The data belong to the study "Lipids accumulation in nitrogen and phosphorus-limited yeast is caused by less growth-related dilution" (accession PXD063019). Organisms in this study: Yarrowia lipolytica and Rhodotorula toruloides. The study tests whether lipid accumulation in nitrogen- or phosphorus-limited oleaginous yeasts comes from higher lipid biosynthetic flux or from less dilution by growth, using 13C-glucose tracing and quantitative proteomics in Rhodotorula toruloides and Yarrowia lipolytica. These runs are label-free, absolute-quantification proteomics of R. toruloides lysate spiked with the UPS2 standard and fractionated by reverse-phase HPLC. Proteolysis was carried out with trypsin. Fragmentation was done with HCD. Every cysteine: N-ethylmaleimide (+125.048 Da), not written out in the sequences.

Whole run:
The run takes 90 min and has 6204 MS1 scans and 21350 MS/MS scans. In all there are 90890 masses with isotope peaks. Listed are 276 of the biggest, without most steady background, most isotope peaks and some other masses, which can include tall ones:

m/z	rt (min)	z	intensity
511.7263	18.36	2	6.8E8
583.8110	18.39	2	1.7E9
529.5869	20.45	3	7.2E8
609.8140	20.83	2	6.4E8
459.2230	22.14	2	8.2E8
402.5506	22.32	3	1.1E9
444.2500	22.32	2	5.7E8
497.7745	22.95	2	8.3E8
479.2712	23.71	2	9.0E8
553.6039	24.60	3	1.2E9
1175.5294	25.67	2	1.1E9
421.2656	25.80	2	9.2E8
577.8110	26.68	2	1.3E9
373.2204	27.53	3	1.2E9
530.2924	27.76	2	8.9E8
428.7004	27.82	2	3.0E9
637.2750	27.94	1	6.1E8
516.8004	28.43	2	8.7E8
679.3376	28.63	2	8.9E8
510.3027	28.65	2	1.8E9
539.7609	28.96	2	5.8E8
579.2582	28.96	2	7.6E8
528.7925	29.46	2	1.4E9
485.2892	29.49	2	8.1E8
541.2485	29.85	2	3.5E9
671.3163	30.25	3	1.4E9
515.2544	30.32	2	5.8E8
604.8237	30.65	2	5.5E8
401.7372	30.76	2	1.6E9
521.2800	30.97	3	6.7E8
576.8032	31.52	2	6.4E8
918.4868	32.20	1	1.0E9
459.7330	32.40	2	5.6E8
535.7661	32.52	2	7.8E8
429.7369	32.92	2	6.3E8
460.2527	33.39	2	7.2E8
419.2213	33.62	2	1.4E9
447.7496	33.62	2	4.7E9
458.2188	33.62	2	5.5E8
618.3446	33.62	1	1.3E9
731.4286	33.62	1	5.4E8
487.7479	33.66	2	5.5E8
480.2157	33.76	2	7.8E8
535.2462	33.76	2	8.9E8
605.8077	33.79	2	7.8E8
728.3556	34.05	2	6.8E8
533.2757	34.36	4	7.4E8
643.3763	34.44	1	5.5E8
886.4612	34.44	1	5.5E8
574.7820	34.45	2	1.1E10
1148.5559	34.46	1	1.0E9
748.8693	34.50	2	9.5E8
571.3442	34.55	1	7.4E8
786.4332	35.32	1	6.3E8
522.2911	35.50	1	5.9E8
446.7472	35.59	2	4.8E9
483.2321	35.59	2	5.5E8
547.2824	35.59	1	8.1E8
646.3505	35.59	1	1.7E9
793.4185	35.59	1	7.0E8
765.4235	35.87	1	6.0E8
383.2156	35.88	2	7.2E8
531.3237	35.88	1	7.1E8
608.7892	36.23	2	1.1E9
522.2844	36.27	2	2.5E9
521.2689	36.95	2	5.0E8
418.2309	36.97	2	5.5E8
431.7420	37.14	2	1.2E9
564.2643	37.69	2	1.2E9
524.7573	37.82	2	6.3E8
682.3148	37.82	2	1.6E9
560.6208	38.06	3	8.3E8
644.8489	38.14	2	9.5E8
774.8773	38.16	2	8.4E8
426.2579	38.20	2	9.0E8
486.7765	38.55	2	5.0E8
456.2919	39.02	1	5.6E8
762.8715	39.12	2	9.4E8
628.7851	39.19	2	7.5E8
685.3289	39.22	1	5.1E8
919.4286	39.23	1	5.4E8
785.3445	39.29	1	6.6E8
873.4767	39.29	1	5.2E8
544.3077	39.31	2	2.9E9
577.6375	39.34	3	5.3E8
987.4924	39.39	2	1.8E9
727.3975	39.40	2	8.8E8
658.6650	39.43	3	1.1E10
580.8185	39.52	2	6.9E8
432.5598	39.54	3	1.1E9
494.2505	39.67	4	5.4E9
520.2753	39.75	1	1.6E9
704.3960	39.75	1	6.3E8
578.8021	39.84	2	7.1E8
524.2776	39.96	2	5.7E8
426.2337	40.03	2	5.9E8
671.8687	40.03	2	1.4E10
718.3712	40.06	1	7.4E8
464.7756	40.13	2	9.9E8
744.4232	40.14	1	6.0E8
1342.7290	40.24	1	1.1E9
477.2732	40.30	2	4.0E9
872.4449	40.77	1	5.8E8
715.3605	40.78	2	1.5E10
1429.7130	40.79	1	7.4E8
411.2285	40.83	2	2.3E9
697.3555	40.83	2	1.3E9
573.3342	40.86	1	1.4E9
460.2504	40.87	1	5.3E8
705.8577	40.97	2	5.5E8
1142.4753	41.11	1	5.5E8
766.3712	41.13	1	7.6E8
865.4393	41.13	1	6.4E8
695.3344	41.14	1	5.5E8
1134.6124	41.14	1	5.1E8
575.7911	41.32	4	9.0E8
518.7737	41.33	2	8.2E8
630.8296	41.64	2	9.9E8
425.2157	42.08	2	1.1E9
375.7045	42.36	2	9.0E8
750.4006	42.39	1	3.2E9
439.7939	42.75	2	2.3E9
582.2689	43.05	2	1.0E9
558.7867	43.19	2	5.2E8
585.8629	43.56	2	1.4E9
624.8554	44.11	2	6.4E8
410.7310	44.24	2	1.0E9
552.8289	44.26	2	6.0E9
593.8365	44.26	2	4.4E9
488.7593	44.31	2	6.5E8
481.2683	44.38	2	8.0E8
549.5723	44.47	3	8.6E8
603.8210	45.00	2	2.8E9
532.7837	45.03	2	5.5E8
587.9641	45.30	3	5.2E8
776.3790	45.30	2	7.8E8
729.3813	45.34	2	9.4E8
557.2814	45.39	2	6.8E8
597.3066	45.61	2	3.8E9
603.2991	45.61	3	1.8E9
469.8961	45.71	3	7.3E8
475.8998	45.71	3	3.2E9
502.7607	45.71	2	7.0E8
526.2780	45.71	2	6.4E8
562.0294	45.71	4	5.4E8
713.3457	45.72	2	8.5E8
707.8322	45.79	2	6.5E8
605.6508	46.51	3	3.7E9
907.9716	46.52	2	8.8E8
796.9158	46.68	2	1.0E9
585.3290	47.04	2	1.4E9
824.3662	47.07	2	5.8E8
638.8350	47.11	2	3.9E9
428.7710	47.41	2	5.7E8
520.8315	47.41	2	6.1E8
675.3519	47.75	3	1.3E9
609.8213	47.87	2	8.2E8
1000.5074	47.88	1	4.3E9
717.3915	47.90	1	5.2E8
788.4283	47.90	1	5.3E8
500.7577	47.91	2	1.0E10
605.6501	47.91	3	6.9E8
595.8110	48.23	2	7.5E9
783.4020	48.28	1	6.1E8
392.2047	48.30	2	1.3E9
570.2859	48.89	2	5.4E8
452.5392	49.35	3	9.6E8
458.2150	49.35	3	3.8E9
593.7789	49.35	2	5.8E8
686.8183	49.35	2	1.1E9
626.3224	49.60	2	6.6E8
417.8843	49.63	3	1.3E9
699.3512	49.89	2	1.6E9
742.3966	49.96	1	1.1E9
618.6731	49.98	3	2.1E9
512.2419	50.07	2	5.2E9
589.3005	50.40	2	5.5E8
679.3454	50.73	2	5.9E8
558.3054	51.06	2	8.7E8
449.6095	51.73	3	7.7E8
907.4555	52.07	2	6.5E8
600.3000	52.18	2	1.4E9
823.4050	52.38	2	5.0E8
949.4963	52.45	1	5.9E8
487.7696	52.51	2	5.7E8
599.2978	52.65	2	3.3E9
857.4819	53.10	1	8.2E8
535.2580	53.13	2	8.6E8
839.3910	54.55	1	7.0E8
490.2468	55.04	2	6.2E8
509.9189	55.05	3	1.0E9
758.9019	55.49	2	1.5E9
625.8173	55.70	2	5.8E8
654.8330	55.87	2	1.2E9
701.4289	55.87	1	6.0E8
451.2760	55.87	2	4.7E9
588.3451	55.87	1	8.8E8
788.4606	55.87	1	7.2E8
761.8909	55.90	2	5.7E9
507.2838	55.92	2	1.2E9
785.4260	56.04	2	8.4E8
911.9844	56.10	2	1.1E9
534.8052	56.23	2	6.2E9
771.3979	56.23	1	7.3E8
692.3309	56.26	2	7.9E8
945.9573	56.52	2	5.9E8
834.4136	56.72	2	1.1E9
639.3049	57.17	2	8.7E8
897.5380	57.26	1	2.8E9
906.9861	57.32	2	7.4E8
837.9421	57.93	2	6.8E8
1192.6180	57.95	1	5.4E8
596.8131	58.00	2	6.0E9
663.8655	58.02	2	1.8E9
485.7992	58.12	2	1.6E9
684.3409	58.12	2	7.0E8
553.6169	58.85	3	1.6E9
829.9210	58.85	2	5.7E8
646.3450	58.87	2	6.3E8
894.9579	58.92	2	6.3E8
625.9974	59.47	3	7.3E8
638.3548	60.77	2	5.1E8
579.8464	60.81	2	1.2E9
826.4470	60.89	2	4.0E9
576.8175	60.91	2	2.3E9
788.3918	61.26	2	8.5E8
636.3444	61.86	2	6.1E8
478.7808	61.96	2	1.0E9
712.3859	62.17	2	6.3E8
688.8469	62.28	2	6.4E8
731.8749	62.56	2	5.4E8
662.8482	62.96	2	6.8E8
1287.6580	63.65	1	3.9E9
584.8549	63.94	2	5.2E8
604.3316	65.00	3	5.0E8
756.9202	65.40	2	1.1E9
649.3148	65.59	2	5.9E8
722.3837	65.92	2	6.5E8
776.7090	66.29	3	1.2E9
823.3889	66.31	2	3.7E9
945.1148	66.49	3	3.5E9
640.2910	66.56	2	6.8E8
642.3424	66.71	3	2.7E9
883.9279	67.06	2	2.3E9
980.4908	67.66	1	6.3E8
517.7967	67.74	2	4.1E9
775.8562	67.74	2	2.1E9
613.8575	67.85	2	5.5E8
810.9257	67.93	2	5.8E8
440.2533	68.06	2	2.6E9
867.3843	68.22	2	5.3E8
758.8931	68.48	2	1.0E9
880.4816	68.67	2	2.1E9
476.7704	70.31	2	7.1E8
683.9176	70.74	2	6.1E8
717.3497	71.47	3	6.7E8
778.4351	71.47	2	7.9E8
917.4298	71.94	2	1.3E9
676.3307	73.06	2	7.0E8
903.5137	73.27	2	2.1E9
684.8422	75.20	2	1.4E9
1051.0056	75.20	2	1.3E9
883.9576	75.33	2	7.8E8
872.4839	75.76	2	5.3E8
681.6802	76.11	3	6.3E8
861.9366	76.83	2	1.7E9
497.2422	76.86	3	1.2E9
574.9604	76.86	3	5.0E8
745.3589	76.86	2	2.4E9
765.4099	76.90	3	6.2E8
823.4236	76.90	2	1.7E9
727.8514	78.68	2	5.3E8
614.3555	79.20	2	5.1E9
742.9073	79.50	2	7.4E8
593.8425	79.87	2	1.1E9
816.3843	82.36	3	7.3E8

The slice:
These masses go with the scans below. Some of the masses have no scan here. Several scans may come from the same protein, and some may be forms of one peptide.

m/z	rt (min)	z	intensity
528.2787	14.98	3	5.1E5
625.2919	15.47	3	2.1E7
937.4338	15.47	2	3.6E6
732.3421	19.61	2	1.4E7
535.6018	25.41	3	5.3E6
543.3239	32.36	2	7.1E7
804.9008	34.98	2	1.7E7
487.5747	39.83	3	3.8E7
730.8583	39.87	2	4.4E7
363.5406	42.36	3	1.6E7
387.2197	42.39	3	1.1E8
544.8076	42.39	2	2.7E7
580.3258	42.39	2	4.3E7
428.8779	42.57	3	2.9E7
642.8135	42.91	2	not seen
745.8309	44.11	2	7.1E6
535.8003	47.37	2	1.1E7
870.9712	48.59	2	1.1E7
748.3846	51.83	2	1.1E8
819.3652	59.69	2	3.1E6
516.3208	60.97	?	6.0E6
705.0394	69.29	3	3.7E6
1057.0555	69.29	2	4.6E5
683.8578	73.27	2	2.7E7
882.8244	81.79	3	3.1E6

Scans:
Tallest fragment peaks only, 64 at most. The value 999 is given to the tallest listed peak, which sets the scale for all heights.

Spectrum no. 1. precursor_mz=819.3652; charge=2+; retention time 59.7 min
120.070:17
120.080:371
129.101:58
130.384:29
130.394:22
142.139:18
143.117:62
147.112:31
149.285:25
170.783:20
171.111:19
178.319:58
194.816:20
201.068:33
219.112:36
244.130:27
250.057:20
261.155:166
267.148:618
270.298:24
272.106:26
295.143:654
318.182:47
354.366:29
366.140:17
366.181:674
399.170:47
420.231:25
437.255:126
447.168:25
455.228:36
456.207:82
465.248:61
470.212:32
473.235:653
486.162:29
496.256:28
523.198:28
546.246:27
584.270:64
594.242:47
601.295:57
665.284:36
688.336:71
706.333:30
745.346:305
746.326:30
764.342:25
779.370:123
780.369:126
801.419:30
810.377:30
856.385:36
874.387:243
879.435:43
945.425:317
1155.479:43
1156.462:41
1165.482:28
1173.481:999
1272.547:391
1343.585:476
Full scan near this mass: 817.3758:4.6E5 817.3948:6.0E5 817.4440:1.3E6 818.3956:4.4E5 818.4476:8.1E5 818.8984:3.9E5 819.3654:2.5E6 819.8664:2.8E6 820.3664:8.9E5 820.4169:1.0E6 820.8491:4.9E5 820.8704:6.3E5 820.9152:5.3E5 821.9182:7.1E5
Peak identities: 1173.481 y(10), 366.181 b(3), 295.143 b(2), 473.235 y(4), 267.148 a(2), 1343.585 y(12), 1272.547 y(11), 120.080 F immonium, 945.425 y(9), 745.346 y(7), 874.387 y(8), 261.155 y(2), 437.255 a(4), 456.207 y(4)-NH3, 584.270 y(5)-NH3, 143.117 internal AV-CO, 465.248 b(4), 129.101 y(1)-H2O, 601.295 y(5), 318.182 internal FAV, 399.170 internal AVC, 1155.479 y(10)-H2O, 1156.462 y(10)-NH3, 219.112 internal FA, 856.385 y(8)-H2O, 455.228 y(4)-H2O, 147.112 y(1), 746.326 b(6)-H2O, 486.162 internal CAEG, 244.130 y(2)-NH3, 764.342 b(6), 171.111 internal AV
Proposed peptides: {"FFAVCAEGSQPDNK": "99%"}

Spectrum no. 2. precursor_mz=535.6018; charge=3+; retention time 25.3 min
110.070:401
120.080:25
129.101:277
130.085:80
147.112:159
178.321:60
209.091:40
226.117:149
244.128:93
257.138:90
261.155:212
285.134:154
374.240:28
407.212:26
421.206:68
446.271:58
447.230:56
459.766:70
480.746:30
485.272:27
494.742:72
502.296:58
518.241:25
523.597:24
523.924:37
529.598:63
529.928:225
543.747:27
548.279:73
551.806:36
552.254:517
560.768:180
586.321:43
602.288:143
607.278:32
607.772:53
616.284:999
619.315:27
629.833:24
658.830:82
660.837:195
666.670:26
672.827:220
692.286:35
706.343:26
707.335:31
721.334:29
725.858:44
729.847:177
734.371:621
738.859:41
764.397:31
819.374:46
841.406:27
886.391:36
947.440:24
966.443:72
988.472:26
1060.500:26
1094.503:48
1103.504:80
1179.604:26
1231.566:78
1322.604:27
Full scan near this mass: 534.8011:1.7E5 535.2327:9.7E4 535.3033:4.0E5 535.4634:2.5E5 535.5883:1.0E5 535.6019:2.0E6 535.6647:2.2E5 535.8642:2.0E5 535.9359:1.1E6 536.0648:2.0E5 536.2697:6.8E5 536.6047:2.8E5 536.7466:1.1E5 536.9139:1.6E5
Peak identities: 616.284 b(10)++, 734.371 y(12)++, 552.254 b(9)++, 110.070 H immonium, 129.101 y(1)-H2O, 529.928 p-NH3+++, 672.827 b(11)++, 261.155 y(2), 660.837 y(11)++, 729.847 b(12)++, 147.112 y(1), 285.134 b(2), 244.128 y(2)-NH3, 257.138 a(2), 130.085 y(1)-NH3, 1103.504 b(9), 1231.566 b(10), 494.742 b(8)++, 421.206 b(7)++, 529.598 p-H2O+++, 502.296 y(4), 607.772 b(10)-NH3++, 725.858 y(12)-NH3++, 607.278 b(10)-H2O++, 764.397 y(6), 721.334 b(12)-NH3++, 374.240 y(3), 841.406 b(7), 485.272 y(4)-NH3, 543.747 b(9)-NH3++, 988.472 b(8), 120.080 F immonium
Proposed peptides: {"HFQRGSQFDQINK": "99%"}

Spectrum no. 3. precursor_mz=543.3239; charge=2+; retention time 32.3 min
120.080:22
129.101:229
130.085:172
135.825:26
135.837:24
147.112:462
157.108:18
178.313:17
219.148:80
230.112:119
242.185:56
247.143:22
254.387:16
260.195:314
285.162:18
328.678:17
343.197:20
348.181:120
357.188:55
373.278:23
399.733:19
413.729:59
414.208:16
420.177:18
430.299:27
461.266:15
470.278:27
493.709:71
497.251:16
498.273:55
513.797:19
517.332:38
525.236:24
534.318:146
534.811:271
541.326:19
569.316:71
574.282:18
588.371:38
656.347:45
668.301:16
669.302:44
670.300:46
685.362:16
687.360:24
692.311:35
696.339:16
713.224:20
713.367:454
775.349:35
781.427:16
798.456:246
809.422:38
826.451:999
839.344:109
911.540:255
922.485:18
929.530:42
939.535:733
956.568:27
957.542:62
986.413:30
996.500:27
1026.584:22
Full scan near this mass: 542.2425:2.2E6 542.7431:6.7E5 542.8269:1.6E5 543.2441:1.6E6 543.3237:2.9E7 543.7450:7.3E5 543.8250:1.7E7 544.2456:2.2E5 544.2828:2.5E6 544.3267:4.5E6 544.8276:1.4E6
Peak identities: 826.451 b(9), 939.535 b(10), 147.112 y(1), 713.367 b(8), 260.195 y(2), 534.811 p-NH3++, 911.540 y(10)-H2O, 798.456 a(9), 129.101 y(1)-H2O, 130.085 y(1)-NH3, 534.318 p-H2O++, 348.181 b(8)-H2O++, 569.316 b(6), 413.729 b(9)++, 242.185 y(2)-H2O, 498.273 b(5), 357.188 b(8)++, 656.347 b(7), 929.530 y(10), 809.422 b(9)-NH3, 517.332 y(5), 588.371 y(6), 470.278 b(10)++, 430.299 y(4), 373.278 y(3), 285.162 b(6)++, 328.678 b(7)++, 696.339 b(8)-NH3, 461.266 b(10)-H2O++
Proposed peptides: {"RGQGVASGLLK": "99%"}

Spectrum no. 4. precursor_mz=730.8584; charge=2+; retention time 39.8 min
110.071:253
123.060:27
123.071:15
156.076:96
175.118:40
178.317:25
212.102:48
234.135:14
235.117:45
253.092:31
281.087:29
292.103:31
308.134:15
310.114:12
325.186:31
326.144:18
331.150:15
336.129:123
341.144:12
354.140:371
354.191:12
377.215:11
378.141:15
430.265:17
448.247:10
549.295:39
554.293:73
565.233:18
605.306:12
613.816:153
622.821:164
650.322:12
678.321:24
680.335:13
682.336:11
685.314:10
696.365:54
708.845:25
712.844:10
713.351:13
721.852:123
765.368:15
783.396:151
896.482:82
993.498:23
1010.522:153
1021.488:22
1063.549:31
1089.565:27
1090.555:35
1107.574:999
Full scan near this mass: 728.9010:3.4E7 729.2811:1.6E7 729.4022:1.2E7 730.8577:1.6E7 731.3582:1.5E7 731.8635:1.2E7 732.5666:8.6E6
Peak identities: 1107.574 y(10), 354.140 b(3), 110.071 H immonium, 622.821 y(11)++, 1010.522 y(9), 613.816 y(11)-H2O++, 783.396 y(7), 336.129 b(3)-H2O, 721.852 p-H2O++, 896.482 y(8), 554.293 y(10)++, 696.365 y(6), 212.102 internal PN, 235.117 internal HP, 175.118 y(1), 549.295 y(5), 1090.555 y(10)-NH3, 325.186 internal PNL, 253.092 internal DH, 1089.565 y(10)-H2O, 678.321 b(6), 993.498 y(9)-NH3, 565.233 b(5), 326.144 a(3), 331.150 b(6)-NH3++, 680.335 y(12)++, 650.322 a(6), 377.215 y(3), 448.247 y(4)
Proposed peptides: {"TDHPNLSFTATTR": "99%"}

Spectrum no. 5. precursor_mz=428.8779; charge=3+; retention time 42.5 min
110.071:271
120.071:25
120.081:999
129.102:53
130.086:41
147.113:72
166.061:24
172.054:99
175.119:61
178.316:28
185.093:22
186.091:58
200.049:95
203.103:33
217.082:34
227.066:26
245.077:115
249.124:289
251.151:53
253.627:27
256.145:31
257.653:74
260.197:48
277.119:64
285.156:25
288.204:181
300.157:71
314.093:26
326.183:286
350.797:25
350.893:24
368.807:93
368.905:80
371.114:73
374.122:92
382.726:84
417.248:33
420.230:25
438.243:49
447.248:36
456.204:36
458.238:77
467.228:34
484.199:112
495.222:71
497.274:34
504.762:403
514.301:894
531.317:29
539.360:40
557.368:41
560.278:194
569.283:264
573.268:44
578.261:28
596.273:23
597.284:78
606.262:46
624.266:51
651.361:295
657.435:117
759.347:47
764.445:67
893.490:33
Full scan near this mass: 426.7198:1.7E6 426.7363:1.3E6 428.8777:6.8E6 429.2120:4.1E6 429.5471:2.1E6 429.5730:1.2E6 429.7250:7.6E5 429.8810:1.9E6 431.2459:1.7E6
Peak identities: 120.081 F immonium, 514.301 y(4), 504.762 y(8)++, 651.361 y(5), 249.124 a(2), 326.183 y(5)++, 110.071 H immonium, 569.283 y(9)++, 560.278 y(9)-H2O++, 288.204 y(2), 245.077 internal ED, 374.122 internal EDE, 382.726 y(6)++, 257.653 y(4)++, 495.222 internal DEIH, 764.445 y(6), 277.119 b(2), 175.119 y(1), 251.151 internal IH, 438.243 y(7)-H2O++, 447.248 y(7)++, 217.082 internal ED-CO, 497.274 y(4)-NH3, 417.248 y(3), 893.490 y(7), 227.066 internal ED-H2O
Proposed peptides: {"FEDEIHPELR": "99%"}

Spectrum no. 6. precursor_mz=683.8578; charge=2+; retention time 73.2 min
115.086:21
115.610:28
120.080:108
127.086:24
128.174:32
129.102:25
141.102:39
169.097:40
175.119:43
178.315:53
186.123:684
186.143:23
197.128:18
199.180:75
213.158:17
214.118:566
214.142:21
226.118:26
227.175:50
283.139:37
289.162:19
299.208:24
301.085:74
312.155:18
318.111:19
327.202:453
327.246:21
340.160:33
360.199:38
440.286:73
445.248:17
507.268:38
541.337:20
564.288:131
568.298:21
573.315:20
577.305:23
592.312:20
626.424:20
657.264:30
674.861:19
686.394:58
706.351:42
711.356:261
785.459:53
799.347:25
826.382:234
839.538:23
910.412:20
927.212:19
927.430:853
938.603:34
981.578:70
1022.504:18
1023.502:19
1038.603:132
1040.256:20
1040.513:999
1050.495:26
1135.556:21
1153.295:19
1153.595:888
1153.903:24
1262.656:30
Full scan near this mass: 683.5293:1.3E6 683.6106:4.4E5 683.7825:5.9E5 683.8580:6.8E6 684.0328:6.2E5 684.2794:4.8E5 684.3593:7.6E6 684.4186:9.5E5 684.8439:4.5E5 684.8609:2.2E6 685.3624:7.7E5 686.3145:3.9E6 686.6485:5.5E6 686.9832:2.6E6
Peak identities: 1040.513 y(9), 1153.595 y(10), 927.430 y(8), 186.123 a(2), 214.118 b(2), 327.202 b(3), 711.356 y(6), 826.382 y(7), 564.288 y(5), 120.080 F immonium, 199.180 internal II-CO, 440.286 b(4), 227.175 internal II, 175.119 y(1), 360.199 y(3), 507.268 y(4), 299.208 a(3), 577.305 y(10)++, 568.298 y(10)-H2O++, 910.412 y(8)-NH3, 541.337 b(5), 289.162 y(2), 1023.502 y(9)-H2O isotope, 1022.504 y(9)-H2O, 213.158 internal VI
Proposed peptides: {"NVIITDFGFANR": "99%"}

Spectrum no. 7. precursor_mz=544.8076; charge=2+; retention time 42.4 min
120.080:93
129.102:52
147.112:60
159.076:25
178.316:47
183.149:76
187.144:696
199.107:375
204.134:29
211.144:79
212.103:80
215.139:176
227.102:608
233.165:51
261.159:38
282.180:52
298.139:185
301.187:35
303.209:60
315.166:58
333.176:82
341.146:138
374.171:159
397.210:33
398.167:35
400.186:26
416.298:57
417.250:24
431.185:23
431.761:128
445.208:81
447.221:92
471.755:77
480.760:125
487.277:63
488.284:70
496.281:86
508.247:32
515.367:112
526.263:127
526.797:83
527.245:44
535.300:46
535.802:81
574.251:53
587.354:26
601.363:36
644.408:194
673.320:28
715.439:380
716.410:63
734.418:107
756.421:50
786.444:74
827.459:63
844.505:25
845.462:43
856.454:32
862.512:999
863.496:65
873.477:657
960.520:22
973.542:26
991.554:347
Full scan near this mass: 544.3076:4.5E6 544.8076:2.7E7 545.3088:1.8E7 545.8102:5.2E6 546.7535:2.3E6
Peak identities: 862.512 y(7), 227.102 b(2), 715.439 y(6), 199.107 a(2), 991.554 y(8), 644.408 y(5), 374.171 b(3), 431.761 y(7)++, 515.367 y(4), 120.080 F immonium, 447.221 internal FAEV, 496.281 y(8)++, 535.802 p-H2O++, 445.208 b(4), 471.755 b(8)++, 487.277 y(8)-H2O++, 147.112 y(1), 416.298 y(3), 574.251 b(5), 129.102 y(1)-H2O, 673.320 b(6), 973.542 y(8)-H2O, 844.505 y(7)-H2O
Proposed peptides: {"PEFAEVIRK": "99%"}

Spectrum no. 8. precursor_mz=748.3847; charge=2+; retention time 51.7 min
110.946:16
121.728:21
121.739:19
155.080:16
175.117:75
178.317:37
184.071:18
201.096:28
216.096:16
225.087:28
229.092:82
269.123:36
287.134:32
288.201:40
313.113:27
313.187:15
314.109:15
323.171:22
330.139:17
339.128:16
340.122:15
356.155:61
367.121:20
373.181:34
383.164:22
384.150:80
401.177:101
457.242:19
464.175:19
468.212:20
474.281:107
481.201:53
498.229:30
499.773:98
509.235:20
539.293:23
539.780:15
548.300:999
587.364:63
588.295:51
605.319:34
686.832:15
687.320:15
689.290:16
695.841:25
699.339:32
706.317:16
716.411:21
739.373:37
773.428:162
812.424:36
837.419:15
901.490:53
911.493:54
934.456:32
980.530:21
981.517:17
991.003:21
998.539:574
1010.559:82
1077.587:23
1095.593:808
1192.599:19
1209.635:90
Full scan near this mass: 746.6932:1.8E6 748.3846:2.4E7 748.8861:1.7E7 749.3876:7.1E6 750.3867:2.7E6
Peak identities: 548.300 y(9)++, 1095.593 y(9), 998.539 y(8), 773.428 y(6), 474.281 y(3), 401.177 b(4), 499.773 y(8)++, 1209.635 y(10), 229.092 internal NN, 384.150 b(4)-NH3, 175.117 y(1), 587.364 y(4), 481.201 b(5)-NH3, 901.490 y(7), 288.201 y(2), 739.373 p-H2O++, 269.123 b(3)-H2O, 605.319 y(10)++, 373.181 a(4), 287.134 b(3), 498.229 b(5), 201.096 internal NN-CO, 1077.587 y(9)-H2O, 539.293 y(9)-H2O++, 323.171 internal PPQ, 383.164 b(4)-H2O, 980.530 y(8)-H2O, 716.411 y(5), 509.235 internal PPQGE, 1192.599 y(10)-NH3, 330.139 internal TNN, 981.517 y(8)-NH3, 706.317 b(7)-NH3, 216.096 internal TN, 155.080 b(2)-H2O
Proposed peptides: {"ATNNPPQGEIWIR": "99%"}

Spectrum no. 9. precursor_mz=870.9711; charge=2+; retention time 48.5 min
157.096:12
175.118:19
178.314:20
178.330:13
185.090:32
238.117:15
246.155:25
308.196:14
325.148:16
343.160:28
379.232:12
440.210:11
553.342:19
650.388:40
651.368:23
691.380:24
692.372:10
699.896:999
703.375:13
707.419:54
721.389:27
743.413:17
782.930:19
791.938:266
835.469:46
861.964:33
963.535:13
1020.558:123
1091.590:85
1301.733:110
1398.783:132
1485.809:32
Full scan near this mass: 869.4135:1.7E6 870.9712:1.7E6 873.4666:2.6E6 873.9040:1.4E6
Peak identities: 699.896 y(14)++, 791.938 y(16)++, 1398.783 y(14), 1020.558 y(10), 1301.733 y(13), 1091.590 y(11), 707.419 y(7), 835.469 y(8), 650.388 y(6), 861.964 p-H2O++, 1485.809 y(15), 185.090 internal SP, 343.160 b(4), 721.389 b(8), 246.155 y(2), 691.380 y(14)-NH3++, 651.368 y(13)++, 553.342 y(5), 782.930 y(16)-H2O++, 175.118 y(1), 743.413 y(15)++, 325.148 b(4)-H2O, 238.117 b(3)-H2O, 308.196 internal PPL, 963.535 y(9), 703.375 b(8)-H2O, 379.232 internal PPLA, 157.096 internal SP-CO, 440.210 b(5)
Proposed peptides: {"ASPSPPLAGQQGPPPIAR": "99%"}

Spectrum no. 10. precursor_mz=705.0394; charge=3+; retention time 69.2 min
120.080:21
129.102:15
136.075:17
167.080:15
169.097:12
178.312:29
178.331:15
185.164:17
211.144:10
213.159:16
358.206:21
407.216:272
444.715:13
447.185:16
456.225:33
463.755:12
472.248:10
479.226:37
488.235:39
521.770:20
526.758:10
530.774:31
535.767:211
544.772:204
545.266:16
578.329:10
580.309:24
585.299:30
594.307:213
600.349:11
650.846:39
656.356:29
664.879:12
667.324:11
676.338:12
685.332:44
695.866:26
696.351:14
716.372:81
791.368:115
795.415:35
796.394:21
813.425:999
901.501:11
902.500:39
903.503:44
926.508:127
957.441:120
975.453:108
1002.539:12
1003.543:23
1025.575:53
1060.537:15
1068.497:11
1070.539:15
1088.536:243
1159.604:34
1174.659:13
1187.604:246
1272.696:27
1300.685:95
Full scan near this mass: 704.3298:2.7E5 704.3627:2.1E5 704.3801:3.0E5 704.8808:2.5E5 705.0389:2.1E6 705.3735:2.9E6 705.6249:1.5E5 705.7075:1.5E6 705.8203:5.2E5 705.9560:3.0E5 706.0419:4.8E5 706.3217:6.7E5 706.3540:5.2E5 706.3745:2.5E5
Peak identities: 813.425 y(7), 407.216 y(7)++, 1187.604 b(11), 1088.536 b(10), 594.307 b(11)++, 535.767 b(10)-H2O++, 544.772 b(10)++, 926.508 y(8), 957.441 b(9)-H2O, 791.368 b(7), 975.453 b(9), 1300.685 b(12), 716.372 y(6), 1025.575 y(9), 488.235 b(9)++, 650.846 b(12)++, 479.226 b(9)-H2O++, 1159.604 a(11), 456.225 internal PPFN, 585.299 b(11)-H2O++, 1272.696 a(12), 796.394 y(7)-NH3, 358.206 y(3), 120.080 F immonium, 185.164 internal LV-CO, 136.075 Y immonium, 447.185 internal PAYD, 213.159 internal LV, 129.102 y(1)-H2O, 1060.537 a(10), 444.715 b(8)++, 169.097 internal PA, 676.338 b(6), 463.755 y(8)++, 667.324 internal PPFNPN, 472.248 y(4), 211.144 internal IP
Proposed peptides: {"STRPAYDPSLVIPPFNPNK": "99%"}

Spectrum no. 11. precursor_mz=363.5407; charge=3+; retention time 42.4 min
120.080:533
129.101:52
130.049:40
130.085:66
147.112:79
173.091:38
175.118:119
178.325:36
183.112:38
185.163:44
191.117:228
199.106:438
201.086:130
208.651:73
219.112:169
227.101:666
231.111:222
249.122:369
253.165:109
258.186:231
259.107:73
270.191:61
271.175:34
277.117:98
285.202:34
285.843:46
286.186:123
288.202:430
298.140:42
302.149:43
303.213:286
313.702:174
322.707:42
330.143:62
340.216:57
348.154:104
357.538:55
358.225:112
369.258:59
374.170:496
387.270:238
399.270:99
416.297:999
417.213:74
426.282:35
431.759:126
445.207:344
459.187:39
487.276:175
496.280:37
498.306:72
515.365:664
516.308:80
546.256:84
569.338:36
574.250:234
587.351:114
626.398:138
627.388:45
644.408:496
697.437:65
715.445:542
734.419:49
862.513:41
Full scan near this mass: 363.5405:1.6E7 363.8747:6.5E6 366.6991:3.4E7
The same neutral mass as scan 7, at another charge and at about the same time. Shared peaks include scan 7's y(1), y(3), y(4), y(5), y(6), y(7), y(7)++ and y(8)++.
Peak identities: 416.297 y(3), 227.101 b(2), 515.365 y(4), 715.445 y(6), 120.080 F immonium, 374.170 b(3), 644.408 y(5), 199.106 a(2), 249.122 internal EF-CO, 445.207 b(4), 303.213 y(2), 574.250 b(5), 258.186 y(4)++, 191.117 internal FA-CO, 487.276 y(8)-H2O++, 313.702 y(5)-H2O++, 219.112 internal FA, 626.398 y(5)-H2O, 201.086 internal AE, 431.759 y(7)++, 286.186 y(2)-NH3, 358.225 y(6)++, 348.154 internal EFA, 399.270 y(3)-NH3, 277.117 internal EF, 546.256 a(5), 147.112 y(1), 417.213 a(4), 259.107 internal EF-H2O, 208.651 y(3)++, 130.085 y(1)-NH3, 697.437 y(6)-H2O, 330.143 internal EFA-H2O, 270.191 internal IR, 369.258 internal VIR, 357.538 p-H2O+++, 129.101 y(1)-H2O, 322.707 y(5)++, 862.513 y(7), 173.091 internal AE-CO, 496.280 y(8)++, 285.202 y(2)-H2O
Proposed peptides: {"PEFAEVIRK": "99%"}

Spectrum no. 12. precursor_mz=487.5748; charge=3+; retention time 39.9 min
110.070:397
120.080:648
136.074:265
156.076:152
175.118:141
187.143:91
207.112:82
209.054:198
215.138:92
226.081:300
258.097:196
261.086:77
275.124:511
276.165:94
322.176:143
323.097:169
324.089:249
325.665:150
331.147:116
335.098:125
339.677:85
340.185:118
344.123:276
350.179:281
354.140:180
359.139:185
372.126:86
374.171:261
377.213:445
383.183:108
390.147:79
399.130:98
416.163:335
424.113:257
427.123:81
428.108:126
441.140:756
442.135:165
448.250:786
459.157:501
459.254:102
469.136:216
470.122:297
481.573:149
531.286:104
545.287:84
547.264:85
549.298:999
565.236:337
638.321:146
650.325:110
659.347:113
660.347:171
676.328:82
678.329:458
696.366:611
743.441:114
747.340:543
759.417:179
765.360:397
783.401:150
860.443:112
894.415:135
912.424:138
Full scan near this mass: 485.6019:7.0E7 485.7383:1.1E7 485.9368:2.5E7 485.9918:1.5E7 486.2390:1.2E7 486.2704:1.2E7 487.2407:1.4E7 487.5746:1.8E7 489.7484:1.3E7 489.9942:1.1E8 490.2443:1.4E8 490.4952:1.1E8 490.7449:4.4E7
Same neutral mass as scan 4, in a different charge state and at about the same time. Recurring here: scan 4's b(5), b(6), y(1), y(3), y(4), y(5), y(6) and y(7).
Peak identities: 549.298 y(5), 448.250 y(4), 120.080 F immonium, 696.366 y(6), 747.340 b(7)-H2O, 678.329 b(6), 377.213 y(3), 110.070 H immonium, 765.360 b(7), 565.236 b(5), 374.171 b(7)-H2O++, 354.140 b(3), 783.401 y(7), 481.573 p-H2O+++, 175.118 y(1), 912.424 b(8), 894.415 b(8)-H2O, 331.147 b(6)-NH3++, 650.325 a(6), 383.183 b(7)++, 531.286 y(5)-H2O, 276.165 y(2), 339.677 y(6)-H2O++, 545.287 y(10)-H2O++
Proposed peptides: {"TDHPNLSFTATTR": "99%"}

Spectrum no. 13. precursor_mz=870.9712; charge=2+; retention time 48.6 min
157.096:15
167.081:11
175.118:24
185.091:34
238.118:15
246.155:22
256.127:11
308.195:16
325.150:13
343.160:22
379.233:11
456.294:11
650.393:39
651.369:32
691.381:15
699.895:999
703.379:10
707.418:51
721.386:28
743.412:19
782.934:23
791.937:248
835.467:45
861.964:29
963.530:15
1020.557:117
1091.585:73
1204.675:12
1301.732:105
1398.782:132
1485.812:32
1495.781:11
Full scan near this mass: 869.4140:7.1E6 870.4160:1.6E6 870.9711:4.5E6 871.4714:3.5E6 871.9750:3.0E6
Same precursor as scan 9 and at about the same time. The peaks in common include scan 9's y(11), y(13), y(13)++, y(14), y(14)++, y(15), y(15)++ and y(16)++.
Peak identities: 699.895 y(14)++, 791.937 y(16)++, 1398.782 y(14), 1020.557 y(10), 1301.732 y(13), 1091.585 y(11), 707.418 y(7), 835.467 y(8), 650.393 y(6), 185.091 internal SP, 651.369 y(13)++, 1485.812 y(15), 861.964 p-H2O++, 721.386 b(8), 175.118 y(1), 782.934 y(16)-H2O++, 343.160 b(4), 246.155 y(2), 743.412 y(15)++, 308.195 internal PPL, 691.381 y(14)-NH3++, 238.118 b(3)-H2O, 157.096 internal SP-CO, 963.530 y(9), 325.150 b(4)-H2O, 1204.675 y(12), 1495.781 b(16), 379.233 internal PPLA, 167.081 internal SP-H2O, 456.294 y(4), 256.127 b(3), 703.379 b(8)-H2O
Proposed peptides: {"ASPSPPLAGQQGPPPIAR": "99%"}

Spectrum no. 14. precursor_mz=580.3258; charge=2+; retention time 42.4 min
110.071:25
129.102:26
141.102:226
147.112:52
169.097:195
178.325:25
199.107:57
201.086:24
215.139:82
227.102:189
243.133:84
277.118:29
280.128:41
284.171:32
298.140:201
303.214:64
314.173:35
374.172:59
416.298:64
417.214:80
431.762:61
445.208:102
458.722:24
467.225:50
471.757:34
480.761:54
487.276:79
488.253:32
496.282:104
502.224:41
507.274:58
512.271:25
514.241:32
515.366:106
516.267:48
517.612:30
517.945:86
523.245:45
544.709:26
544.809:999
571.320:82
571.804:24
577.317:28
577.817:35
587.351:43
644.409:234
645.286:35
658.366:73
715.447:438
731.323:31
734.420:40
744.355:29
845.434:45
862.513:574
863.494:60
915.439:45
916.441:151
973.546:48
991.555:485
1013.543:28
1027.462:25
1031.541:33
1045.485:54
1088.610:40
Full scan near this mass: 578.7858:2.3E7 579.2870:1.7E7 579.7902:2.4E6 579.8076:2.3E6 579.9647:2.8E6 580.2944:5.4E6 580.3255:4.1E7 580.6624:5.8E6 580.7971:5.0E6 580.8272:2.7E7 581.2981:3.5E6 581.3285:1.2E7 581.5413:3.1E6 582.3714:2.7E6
Relative to scan 7, the neutral mass is about 71.04 Da heavier. The two peak together, so the shorter may have broken off the longer in the ion source. The peaks in common include that scan's y(3), y(4), y(5), y(6), y(7), y(7)++, y(8) and y(8)++. Shifted by that mass, divided by the ion's charge: scan 7's b(2) to 298.140 (b(3) here), b(3) to 445.208 (b(4) here), b(5) to 645.286 (b(6) here), b(6) to 744.355 (b(7) here), b(8)++ to 507.274 (b(9)++ here).
Peak identities: 544.809 y(9)++, 862.513 y(7), 991.555 y(8), 715.447 y(6), 644.409 y(5), 141.102 a(2), 298.140 b(3), 169.097 b(2), 227.102 internal PE, 515.366 y(4), 496.282 y(8)++, 445.208 b(4), 571.320 p-H2O++, 417.214 a(4), 487.276 y(8)-H2O++, 416.298 y(3), 303.214 y(2), 431.762 y(7)++, 374.172 internal PEF, 507.274 b(9)++, 199.107 internal PE-CO, 147.112 y(1), 973.546 y(8)-H2O, 280.128 b(3)-H2O, 1088.610 y(9), 645.286 b(6), 277.118 internal EF, 744.355 b(7), 1013.543 b(9), 129.102 y(1)-H2O, 201.086 internal AE
Proposed peptides: {"APEFAEVIRK": "99%"}

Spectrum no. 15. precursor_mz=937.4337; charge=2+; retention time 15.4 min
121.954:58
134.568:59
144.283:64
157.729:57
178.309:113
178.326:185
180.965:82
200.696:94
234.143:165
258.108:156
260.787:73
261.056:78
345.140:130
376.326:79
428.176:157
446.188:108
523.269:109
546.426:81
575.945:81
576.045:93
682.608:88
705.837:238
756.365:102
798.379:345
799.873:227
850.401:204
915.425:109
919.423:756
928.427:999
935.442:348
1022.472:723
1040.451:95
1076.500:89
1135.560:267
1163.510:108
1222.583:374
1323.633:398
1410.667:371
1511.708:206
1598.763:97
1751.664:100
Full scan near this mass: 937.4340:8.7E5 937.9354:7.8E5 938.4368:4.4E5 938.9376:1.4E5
Peak identities: 928.427 p-H2O++, 1022.472 y(10), 1323.633 y(13), 1222.583 y(12), 1410.667 y(14), 935.442 y(9), 798.379 y(8), 1135.560 y(11), 705.837 y(14)++, 799.873 y(16)++, 1511.708 y(15), 850.401 y(17)++, 234.143 y(2), 258.108 b(3)-H2O, 345.140 b(4)-H2O, 523.269 y(5), 446.188 b(5)-H2O, 1163.510 b(12), 756.365 y(15)++, 1598.763 y(16), 1076.500 b(11)
Proposed peptides: {"SSTSTSTSLSHSTSTSTSK": "99%"}

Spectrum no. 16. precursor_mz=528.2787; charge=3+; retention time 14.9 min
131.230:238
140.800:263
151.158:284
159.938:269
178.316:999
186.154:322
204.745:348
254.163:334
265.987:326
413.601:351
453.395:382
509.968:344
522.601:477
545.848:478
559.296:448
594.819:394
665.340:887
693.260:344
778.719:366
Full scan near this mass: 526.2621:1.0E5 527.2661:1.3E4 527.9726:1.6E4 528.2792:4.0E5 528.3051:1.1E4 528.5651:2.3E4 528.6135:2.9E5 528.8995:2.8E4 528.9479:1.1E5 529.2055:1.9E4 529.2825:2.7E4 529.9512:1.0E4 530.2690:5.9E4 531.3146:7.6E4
Peak identities: none made
Proposed peptides: unidentified

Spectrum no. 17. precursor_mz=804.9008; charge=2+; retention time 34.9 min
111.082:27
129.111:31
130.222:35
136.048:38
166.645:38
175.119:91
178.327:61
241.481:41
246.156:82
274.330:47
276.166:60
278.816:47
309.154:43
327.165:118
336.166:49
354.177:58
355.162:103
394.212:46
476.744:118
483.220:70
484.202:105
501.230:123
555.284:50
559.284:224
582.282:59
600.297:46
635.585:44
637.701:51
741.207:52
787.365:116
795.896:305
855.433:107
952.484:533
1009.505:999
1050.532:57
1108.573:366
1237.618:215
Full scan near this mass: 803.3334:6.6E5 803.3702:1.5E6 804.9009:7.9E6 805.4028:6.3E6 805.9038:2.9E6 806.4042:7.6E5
Peak identities: 1009.505 y(10), 952.484 y(9), 1108.573 y(11), 795.896 p-H2O++, 559.284 y(5), 1237.618 y(12), 501.230 b(5), 476.744 y(9)++, 855.433 y(8), 484.202 b(5)-NH3, 355.162 b(4)-NH3, 175.119 y(1), 483.220 b(5)-H2O, 276.166 y(2), 582.282 b(6)-H2O, 354.177 b(4)-H2O, 600.297 b(6)
Proposed peptides: {"QGSVEVGPPAQPGETR": "99%"}

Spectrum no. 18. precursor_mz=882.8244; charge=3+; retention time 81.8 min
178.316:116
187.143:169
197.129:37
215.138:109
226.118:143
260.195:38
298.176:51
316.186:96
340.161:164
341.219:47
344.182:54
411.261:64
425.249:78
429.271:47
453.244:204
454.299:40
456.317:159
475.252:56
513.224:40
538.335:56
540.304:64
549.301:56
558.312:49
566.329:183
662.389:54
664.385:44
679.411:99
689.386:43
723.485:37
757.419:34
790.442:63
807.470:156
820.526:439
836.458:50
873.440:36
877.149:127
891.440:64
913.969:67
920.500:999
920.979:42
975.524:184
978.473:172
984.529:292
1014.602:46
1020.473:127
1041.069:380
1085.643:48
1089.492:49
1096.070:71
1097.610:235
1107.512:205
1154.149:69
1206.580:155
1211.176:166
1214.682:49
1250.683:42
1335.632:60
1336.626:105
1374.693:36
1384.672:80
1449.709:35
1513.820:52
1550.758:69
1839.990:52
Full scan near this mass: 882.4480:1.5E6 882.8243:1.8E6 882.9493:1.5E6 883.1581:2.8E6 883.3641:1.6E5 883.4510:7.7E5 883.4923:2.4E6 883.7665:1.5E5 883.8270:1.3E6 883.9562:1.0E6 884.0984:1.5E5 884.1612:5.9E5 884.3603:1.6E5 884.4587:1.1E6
Peak identities: 920.500 y(19)++, 820.526 y(8), 1041.069 y(21)++, 984.529 y(20)++, 1097.610 y(22)++, 453.244 b(4), 975.524 y(20)-H2O++, 566.329 b(5), 1211.176 y(24)++, 340.161 b(3), 456.317 y(4), 807.470 b(7), 226.118 b(2), 877.149 p-NH3+++, 679.411 b(6), 425.249 a(4), 1096.070 b(22)++, 1154.149 y(23)++, 913.969 b(18)++, 790.442 b(7)-NH3, 549.301 b(5)-NH3, 538.335 a(5), 662.389 b(6)-NH3, 1513.820 y(15), 1839.990 y(19), 836.458 y(17)++, 1214.682 y(12), 1085.643 y(11), 341.219 internal NLL, 1014.602 y(10), 664.385 y(13)++, 1250.683 b(25)++, 454.299 internal NLLL, 260.195 y(2), 197.129 internal PV, 757.419 y(15)++
Proposed peptides: {"PQNLLLQPASAADLEAGHPPGIPVLK": "99%"}

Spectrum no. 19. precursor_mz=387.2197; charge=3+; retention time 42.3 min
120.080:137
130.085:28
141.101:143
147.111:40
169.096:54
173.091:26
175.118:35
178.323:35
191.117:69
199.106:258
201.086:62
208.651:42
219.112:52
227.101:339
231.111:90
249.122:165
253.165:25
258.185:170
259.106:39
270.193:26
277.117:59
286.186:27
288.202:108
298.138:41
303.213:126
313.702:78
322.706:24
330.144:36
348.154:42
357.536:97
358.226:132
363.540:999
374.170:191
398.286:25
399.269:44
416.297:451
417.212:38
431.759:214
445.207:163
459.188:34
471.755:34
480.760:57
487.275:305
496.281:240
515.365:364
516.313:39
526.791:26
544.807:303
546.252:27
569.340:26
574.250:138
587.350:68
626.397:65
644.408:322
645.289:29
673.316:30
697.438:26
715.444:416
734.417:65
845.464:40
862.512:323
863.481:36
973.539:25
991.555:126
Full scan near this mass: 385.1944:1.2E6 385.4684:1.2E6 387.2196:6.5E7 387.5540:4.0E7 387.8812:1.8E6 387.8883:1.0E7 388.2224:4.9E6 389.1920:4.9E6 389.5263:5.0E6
The same neutral mass as scan 14, in a different charge state and at about the same time. The peaks in common include scan 14's y(4), y(5), y(6), y(7), y(7)++, y(8), y(8)++ and y(9)++.
Peak identities: 363.540 y(9)+++, 416.297 y(3), 715.444 y(6), 515.365 y(4), 227.101 internal PE, 862.512 y(7), 644.408 y(5), 487.275 y(8)-H2O++, 544.807 y(9)++, 199.106 internal PE-CO, 496.281 y(8)++, 431.759 y(7)++, 374.170 internal PEF, 258.185 y(4)++, 249.122 internal EF-CO, 445.207 b(4), 141.101 a(2), 574.250 internal PEFAE, 120.080 F immonium, 358.226 y(6)++, 303.213 y(2), 991.555 y(8), 313.702 y(5)-H2O++, 191.117 internal FA-CO, 626.397 y(5)-H2O, 201.086 internal AE, 277.117 internal EF, 169.096 b(2), 219.112 internal FA, 399.269 y(3)-NH3, 208.651 y(3)++, 348.154 internal EFA, 298.138 b(3), 147.111 y(1), 259.106 internal EF-H2O, 417.212 a(4), 330.144 internal EFA-H2O, 673.316 internal PEFAEV, 645.289 b(6), 130.085 y(1)-NH3, 286.186 y(2)-NH3, 173.091 internal AE-CO, 270.193 internal IR, 697.438 y(6)-H2O, 973.539 y(8)-H2O, 398.286 y(3)-H2O, 322.706 y(5)++
Proposed peptides: {"APEFAEVIRK": "99%"}

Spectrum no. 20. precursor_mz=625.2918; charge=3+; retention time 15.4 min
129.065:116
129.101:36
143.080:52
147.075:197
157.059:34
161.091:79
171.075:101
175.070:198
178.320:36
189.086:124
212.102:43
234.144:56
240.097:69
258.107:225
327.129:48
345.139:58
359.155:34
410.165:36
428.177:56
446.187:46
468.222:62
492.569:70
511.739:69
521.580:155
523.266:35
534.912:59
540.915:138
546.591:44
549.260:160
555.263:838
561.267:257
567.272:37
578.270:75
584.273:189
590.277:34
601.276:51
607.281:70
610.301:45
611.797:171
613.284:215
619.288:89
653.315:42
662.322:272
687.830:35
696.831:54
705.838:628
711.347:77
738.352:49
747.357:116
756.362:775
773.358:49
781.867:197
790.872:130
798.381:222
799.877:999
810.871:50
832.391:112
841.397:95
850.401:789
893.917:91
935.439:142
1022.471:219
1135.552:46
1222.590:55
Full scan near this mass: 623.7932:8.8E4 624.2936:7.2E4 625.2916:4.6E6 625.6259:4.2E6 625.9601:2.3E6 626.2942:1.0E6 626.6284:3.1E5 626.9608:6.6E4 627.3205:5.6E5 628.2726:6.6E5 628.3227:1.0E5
The same neutral mass as scan 15, in a different charge state and at about the same time. Shared peaks include scan 15's y(9), y(10), y(11), y(12), y(14)++, y(15)++, y(16)++ and y(17)++.
Peak identities: 799.877 y(16)++, 850.401 y(17)++, 756.362 y(15)++, 705.838 y(14)++, 662.322 y(13)++, 258.107 b(3)-H2O, 798.381 y(8), 1022.471 y(10), 175.070 b(2), 147.075 a(2), 611.797 y(12)++, 935.439 y(9), 790.872 y(16)-H2O++, 189.086 internal ST, 747.357 y(15)-H2O++, 171.075 internal ST-H2O, 841.397 y(17)-H2O++, 893.917 y(18)++, 619.288 p-H2O+++, 161.091 internal ST-CO, 711.347 y(7), 511.739 y(10)++, 468.222 y(9)++, 345.139 b(4)-H2O, 234.144 y(2), 1222.590 y(12), 696.831 y(14)-H2O++, 1135.552 y(11), 446.187 b(5)-H2O, 610.301 y(6), 653.315 y(13)-H2O++, 567.272 y(17)+++, 129.101 y(1)-H2O, 523.266 y(5), 157.059 b(2)-H2O
Proposed peptides: {"SSTSTSTSLSHSTSTSTSK": "99%"}

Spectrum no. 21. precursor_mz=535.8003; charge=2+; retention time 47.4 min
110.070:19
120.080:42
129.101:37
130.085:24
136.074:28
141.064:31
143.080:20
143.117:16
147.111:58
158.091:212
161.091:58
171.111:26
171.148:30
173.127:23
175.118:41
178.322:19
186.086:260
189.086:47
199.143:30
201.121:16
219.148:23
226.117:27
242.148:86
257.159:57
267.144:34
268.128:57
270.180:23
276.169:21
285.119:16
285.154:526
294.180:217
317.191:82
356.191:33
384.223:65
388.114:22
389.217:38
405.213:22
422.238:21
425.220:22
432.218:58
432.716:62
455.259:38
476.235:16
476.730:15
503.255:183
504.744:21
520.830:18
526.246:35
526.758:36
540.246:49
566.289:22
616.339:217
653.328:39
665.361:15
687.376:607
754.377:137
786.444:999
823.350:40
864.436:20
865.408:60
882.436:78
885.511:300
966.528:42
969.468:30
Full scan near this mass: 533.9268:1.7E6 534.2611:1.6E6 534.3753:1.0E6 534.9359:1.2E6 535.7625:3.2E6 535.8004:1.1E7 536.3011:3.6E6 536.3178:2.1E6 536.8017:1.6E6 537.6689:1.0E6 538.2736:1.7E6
Peak identities: 786.444 y(8), 687.376 y(7), 285.154 b(3), 885.511 y(9), 186.086 b(2), 616.339 y(6), 158.091 a(2), 503.255 y(5), 317.191 y(3), 384.223 b(4), 432.218 y(4), 268.128 b(3)-NH3, 257.159 a(3), 175.118 y(1), 455.259 b(5), 267.144 b(3)-H2O, 171.148 internal VV-CO, 199.143 internal VV, 171.111 internal AV, 270.180 internal AVV, 143.080 internal AA, 143.117 internal AV-CO
Proposed peptides: {"NAVVALADAAR": "99%"}
Apparently also in the isolation window: TSQTIDMFK/2 at m/z 535.76, with 147.111 y(1), 189.086 b(2), 294.180 y(2), 425.220 y(3), 540.246 y(4), 653.328 y(5), 754.377 y(6), 882.436 y(7), 969.468 y(8)

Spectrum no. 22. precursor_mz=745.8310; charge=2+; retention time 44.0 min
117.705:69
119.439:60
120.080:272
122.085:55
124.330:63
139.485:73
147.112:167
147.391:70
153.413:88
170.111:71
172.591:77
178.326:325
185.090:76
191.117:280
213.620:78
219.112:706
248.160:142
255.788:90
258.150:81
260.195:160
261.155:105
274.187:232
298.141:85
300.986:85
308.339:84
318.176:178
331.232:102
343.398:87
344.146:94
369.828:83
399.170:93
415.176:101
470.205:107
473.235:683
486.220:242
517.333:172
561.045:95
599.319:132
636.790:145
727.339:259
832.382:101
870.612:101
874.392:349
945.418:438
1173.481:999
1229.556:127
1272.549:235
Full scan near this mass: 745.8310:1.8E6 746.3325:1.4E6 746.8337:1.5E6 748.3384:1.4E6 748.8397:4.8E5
Against scan 1, the neutral mass is about 147.07 Da lighter. Recurring here: that scan's y(1), y(2), y(4), y(8), y(9), y(10) and y(11). Moved by the same mass: that scan's b(3) to 219.112 (b(2) here), b(4) to 318.176 (b(3) here).
Peak identities: 1173.481 y(10), 219.112 b(2), 473.235 y(4), 945.418 y(9), 874.392 y(8), 191.117 a(2), 120.080 F immonium, 727.339 y(7)-H2O, 1272.549 y(11), 318.176 b(3), 147.112 y(1), 636.790 y(11)++, 470.205 internal AVCA, 261.155 y(2), 399.170 internal AVC
Proposed peptides: {"FAVCAEGSQPDNK": "99%"}

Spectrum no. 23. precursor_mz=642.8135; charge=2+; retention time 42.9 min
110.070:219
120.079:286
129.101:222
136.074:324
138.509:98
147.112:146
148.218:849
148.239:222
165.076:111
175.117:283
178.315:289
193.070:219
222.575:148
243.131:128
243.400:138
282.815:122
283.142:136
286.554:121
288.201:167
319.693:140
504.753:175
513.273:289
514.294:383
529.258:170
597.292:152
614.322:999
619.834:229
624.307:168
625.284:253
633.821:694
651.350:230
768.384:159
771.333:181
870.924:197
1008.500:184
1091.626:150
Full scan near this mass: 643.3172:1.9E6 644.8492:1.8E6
The same neutral mass as scan 5, in a different charge state and at about the same time. The peaks in common include scan 5's y(1), y(2), y(4), y(5) and y(8)++.
Peak identities: 514.294 y(4), 120.079 F immonium, 175.117 y(1), 651.350 y(5), 110.070 H immonium, 1008.500 y(8), 504.753 y(8)++, 288.201 y(2)
Proposed peptides: {"FEDEIHPELR": "98%"}

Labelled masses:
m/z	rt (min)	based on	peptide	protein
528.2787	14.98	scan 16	not assigned	-
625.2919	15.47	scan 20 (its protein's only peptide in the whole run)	SSTSTSTSLSHSTSTSTSK	Uncharacterized protein (A0A0K3CQ80) (rests on one peptide)
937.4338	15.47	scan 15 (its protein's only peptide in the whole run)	SSTSTSTSLSHSTSTSTSK	Uncharacterized protein (A0A0K3CQ80) (rests on one peptide)
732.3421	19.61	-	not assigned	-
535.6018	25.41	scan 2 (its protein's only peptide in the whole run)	HFQRGSQFDQINK	Eukaryotic translation initiation factor 3 subunit L (A0A0K3CG87) (rests on one peptide)
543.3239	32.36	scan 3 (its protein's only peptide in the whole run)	RGQGVASGLLK	BY PROTMAP: gi|472584259|gb|EMS21865.1| arylalkylamine N-acetyltransferase [Rhodosporidium toruloides NP11] gi|647394415|emb|CDR35644.1| RHTO0S01e03950g1_1 [Rhodosporidium toruloides] (A0A0K3CM13) (rests on one peptide)
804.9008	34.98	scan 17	QGSVEVGPPAQPGETR	BY PROTMAP: gi|647395945|emb|CDR37871.1| RHTO0S03e00496g1_1 [Rhodosporidium toruloides] (A0A0K3CIN2)
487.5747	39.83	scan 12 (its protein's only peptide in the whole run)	TDHPNLSFTATTR	Uncharacterized protein (A0A0K3CIR1) (rests on one peptide)
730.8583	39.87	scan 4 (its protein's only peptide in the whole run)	TDHPNLSFTATTR	Uncharacterized protein (A0A0K3CIR1) (rests on one peptide)
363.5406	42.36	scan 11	PEFAEVIRK	COQ5
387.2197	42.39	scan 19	APEFAEVIRK	COQ5
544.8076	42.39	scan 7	PEFAEVIRK	COQ5
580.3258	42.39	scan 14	APEFAEVIRK	COQ5
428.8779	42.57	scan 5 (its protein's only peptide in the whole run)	FEDEIHPELR	Peptidyl-prolyl cis-trans isomerase (A0A0K3CLQ2) (rests on one peptide)
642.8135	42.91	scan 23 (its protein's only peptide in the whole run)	FEDEIHPELR	Peptidyl-prolyl cis-trans isomerase (A0A0K3CLQ2) (rests on one peptide)
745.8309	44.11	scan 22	FAVCAEGSQPDNK	DUF967 domain protein (A0A0K3CHE8)
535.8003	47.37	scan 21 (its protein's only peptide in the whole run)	NAVVALADAAR	RHTO0S01e10638g1_1 (A0A061AMN0) (rests on one peptide)
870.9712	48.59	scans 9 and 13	ASPSPPLAGQQGPPPIAR	non-specific serine/threonine protein kinase (A0A0K3CG73)
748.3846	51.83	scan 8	ATNNPPQGEIWIR	BY PROTMAP: gi|647395945|emb|CDR37871.1| RHTO0S03e00496g1_1 [Rhodosporidium toruloides] (A0A0K3CIN2)
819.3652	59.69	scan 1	FFAVCAEGSQPDNK	DUF967 domain protein (A0A0K3CHE8)
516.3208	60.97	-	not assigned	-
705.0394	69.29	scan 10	STRPAYDPSLVIPPFNPNK	non-specific serine/threonine protein kinase (A0A0K3CNL3)
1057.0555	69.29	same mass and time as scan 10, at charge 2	STRPAYDPSLVIPPFNPNK	non-specific serine/threonine protein kinase (A0A0K3CNL3)
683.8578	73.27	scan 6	NVIITDFGFANR	non-specific serine/threonine protein kinase (A0A0K3CNL3)
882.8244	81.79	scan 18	PQNLLLQPASAADLEAGHPPGIPVLK	non-specific serine/threonine protein kinase (A0A0K3CG73)

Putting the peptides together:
- Scans 1 and 22: 2 peptides of DUF967 domain protein (FGENESH: predicted gene_5.27, A0A0K3CHE8). These scans cover residues 58-71 of its 184 residues.
- Scans 6 and 10: 2 peptides of non-specific serine/threonine protein kinase (FGENESH: predicted gene_13.264, A0A0K3CNL3). These scans cover residues 78-96 and 382-393 of its 1521 residues.
- Scans 7, 11, 14 and 19: 2 peptides of 2-methoxy-6-polyprenyl-1,4-benzoquinol methylase, mitochondrial (COQ5, A0A061B129). These scans cover residues 289-298 of its 325 residues.
- Scans 8 and 17: 2 peptides of BY PROTMAP: gi|647395945|emb|CDR37871.1| RHTO0S03e00496g1_1 [Rhodosporidium toruloides] (FGENESH: predicted gene_8.51, A0A0K3CIN2). These scans cover residues 6-21 and 486-498 of its 681 residues.
- Scans 9, 13 and 18: 2 peptides of non-specific serine/threonine protein kinase (FGENESH: predicted gene_3.508, A0A0K3CG73). These scans cover residues 209-234 and 488-505 of its 1062 residues.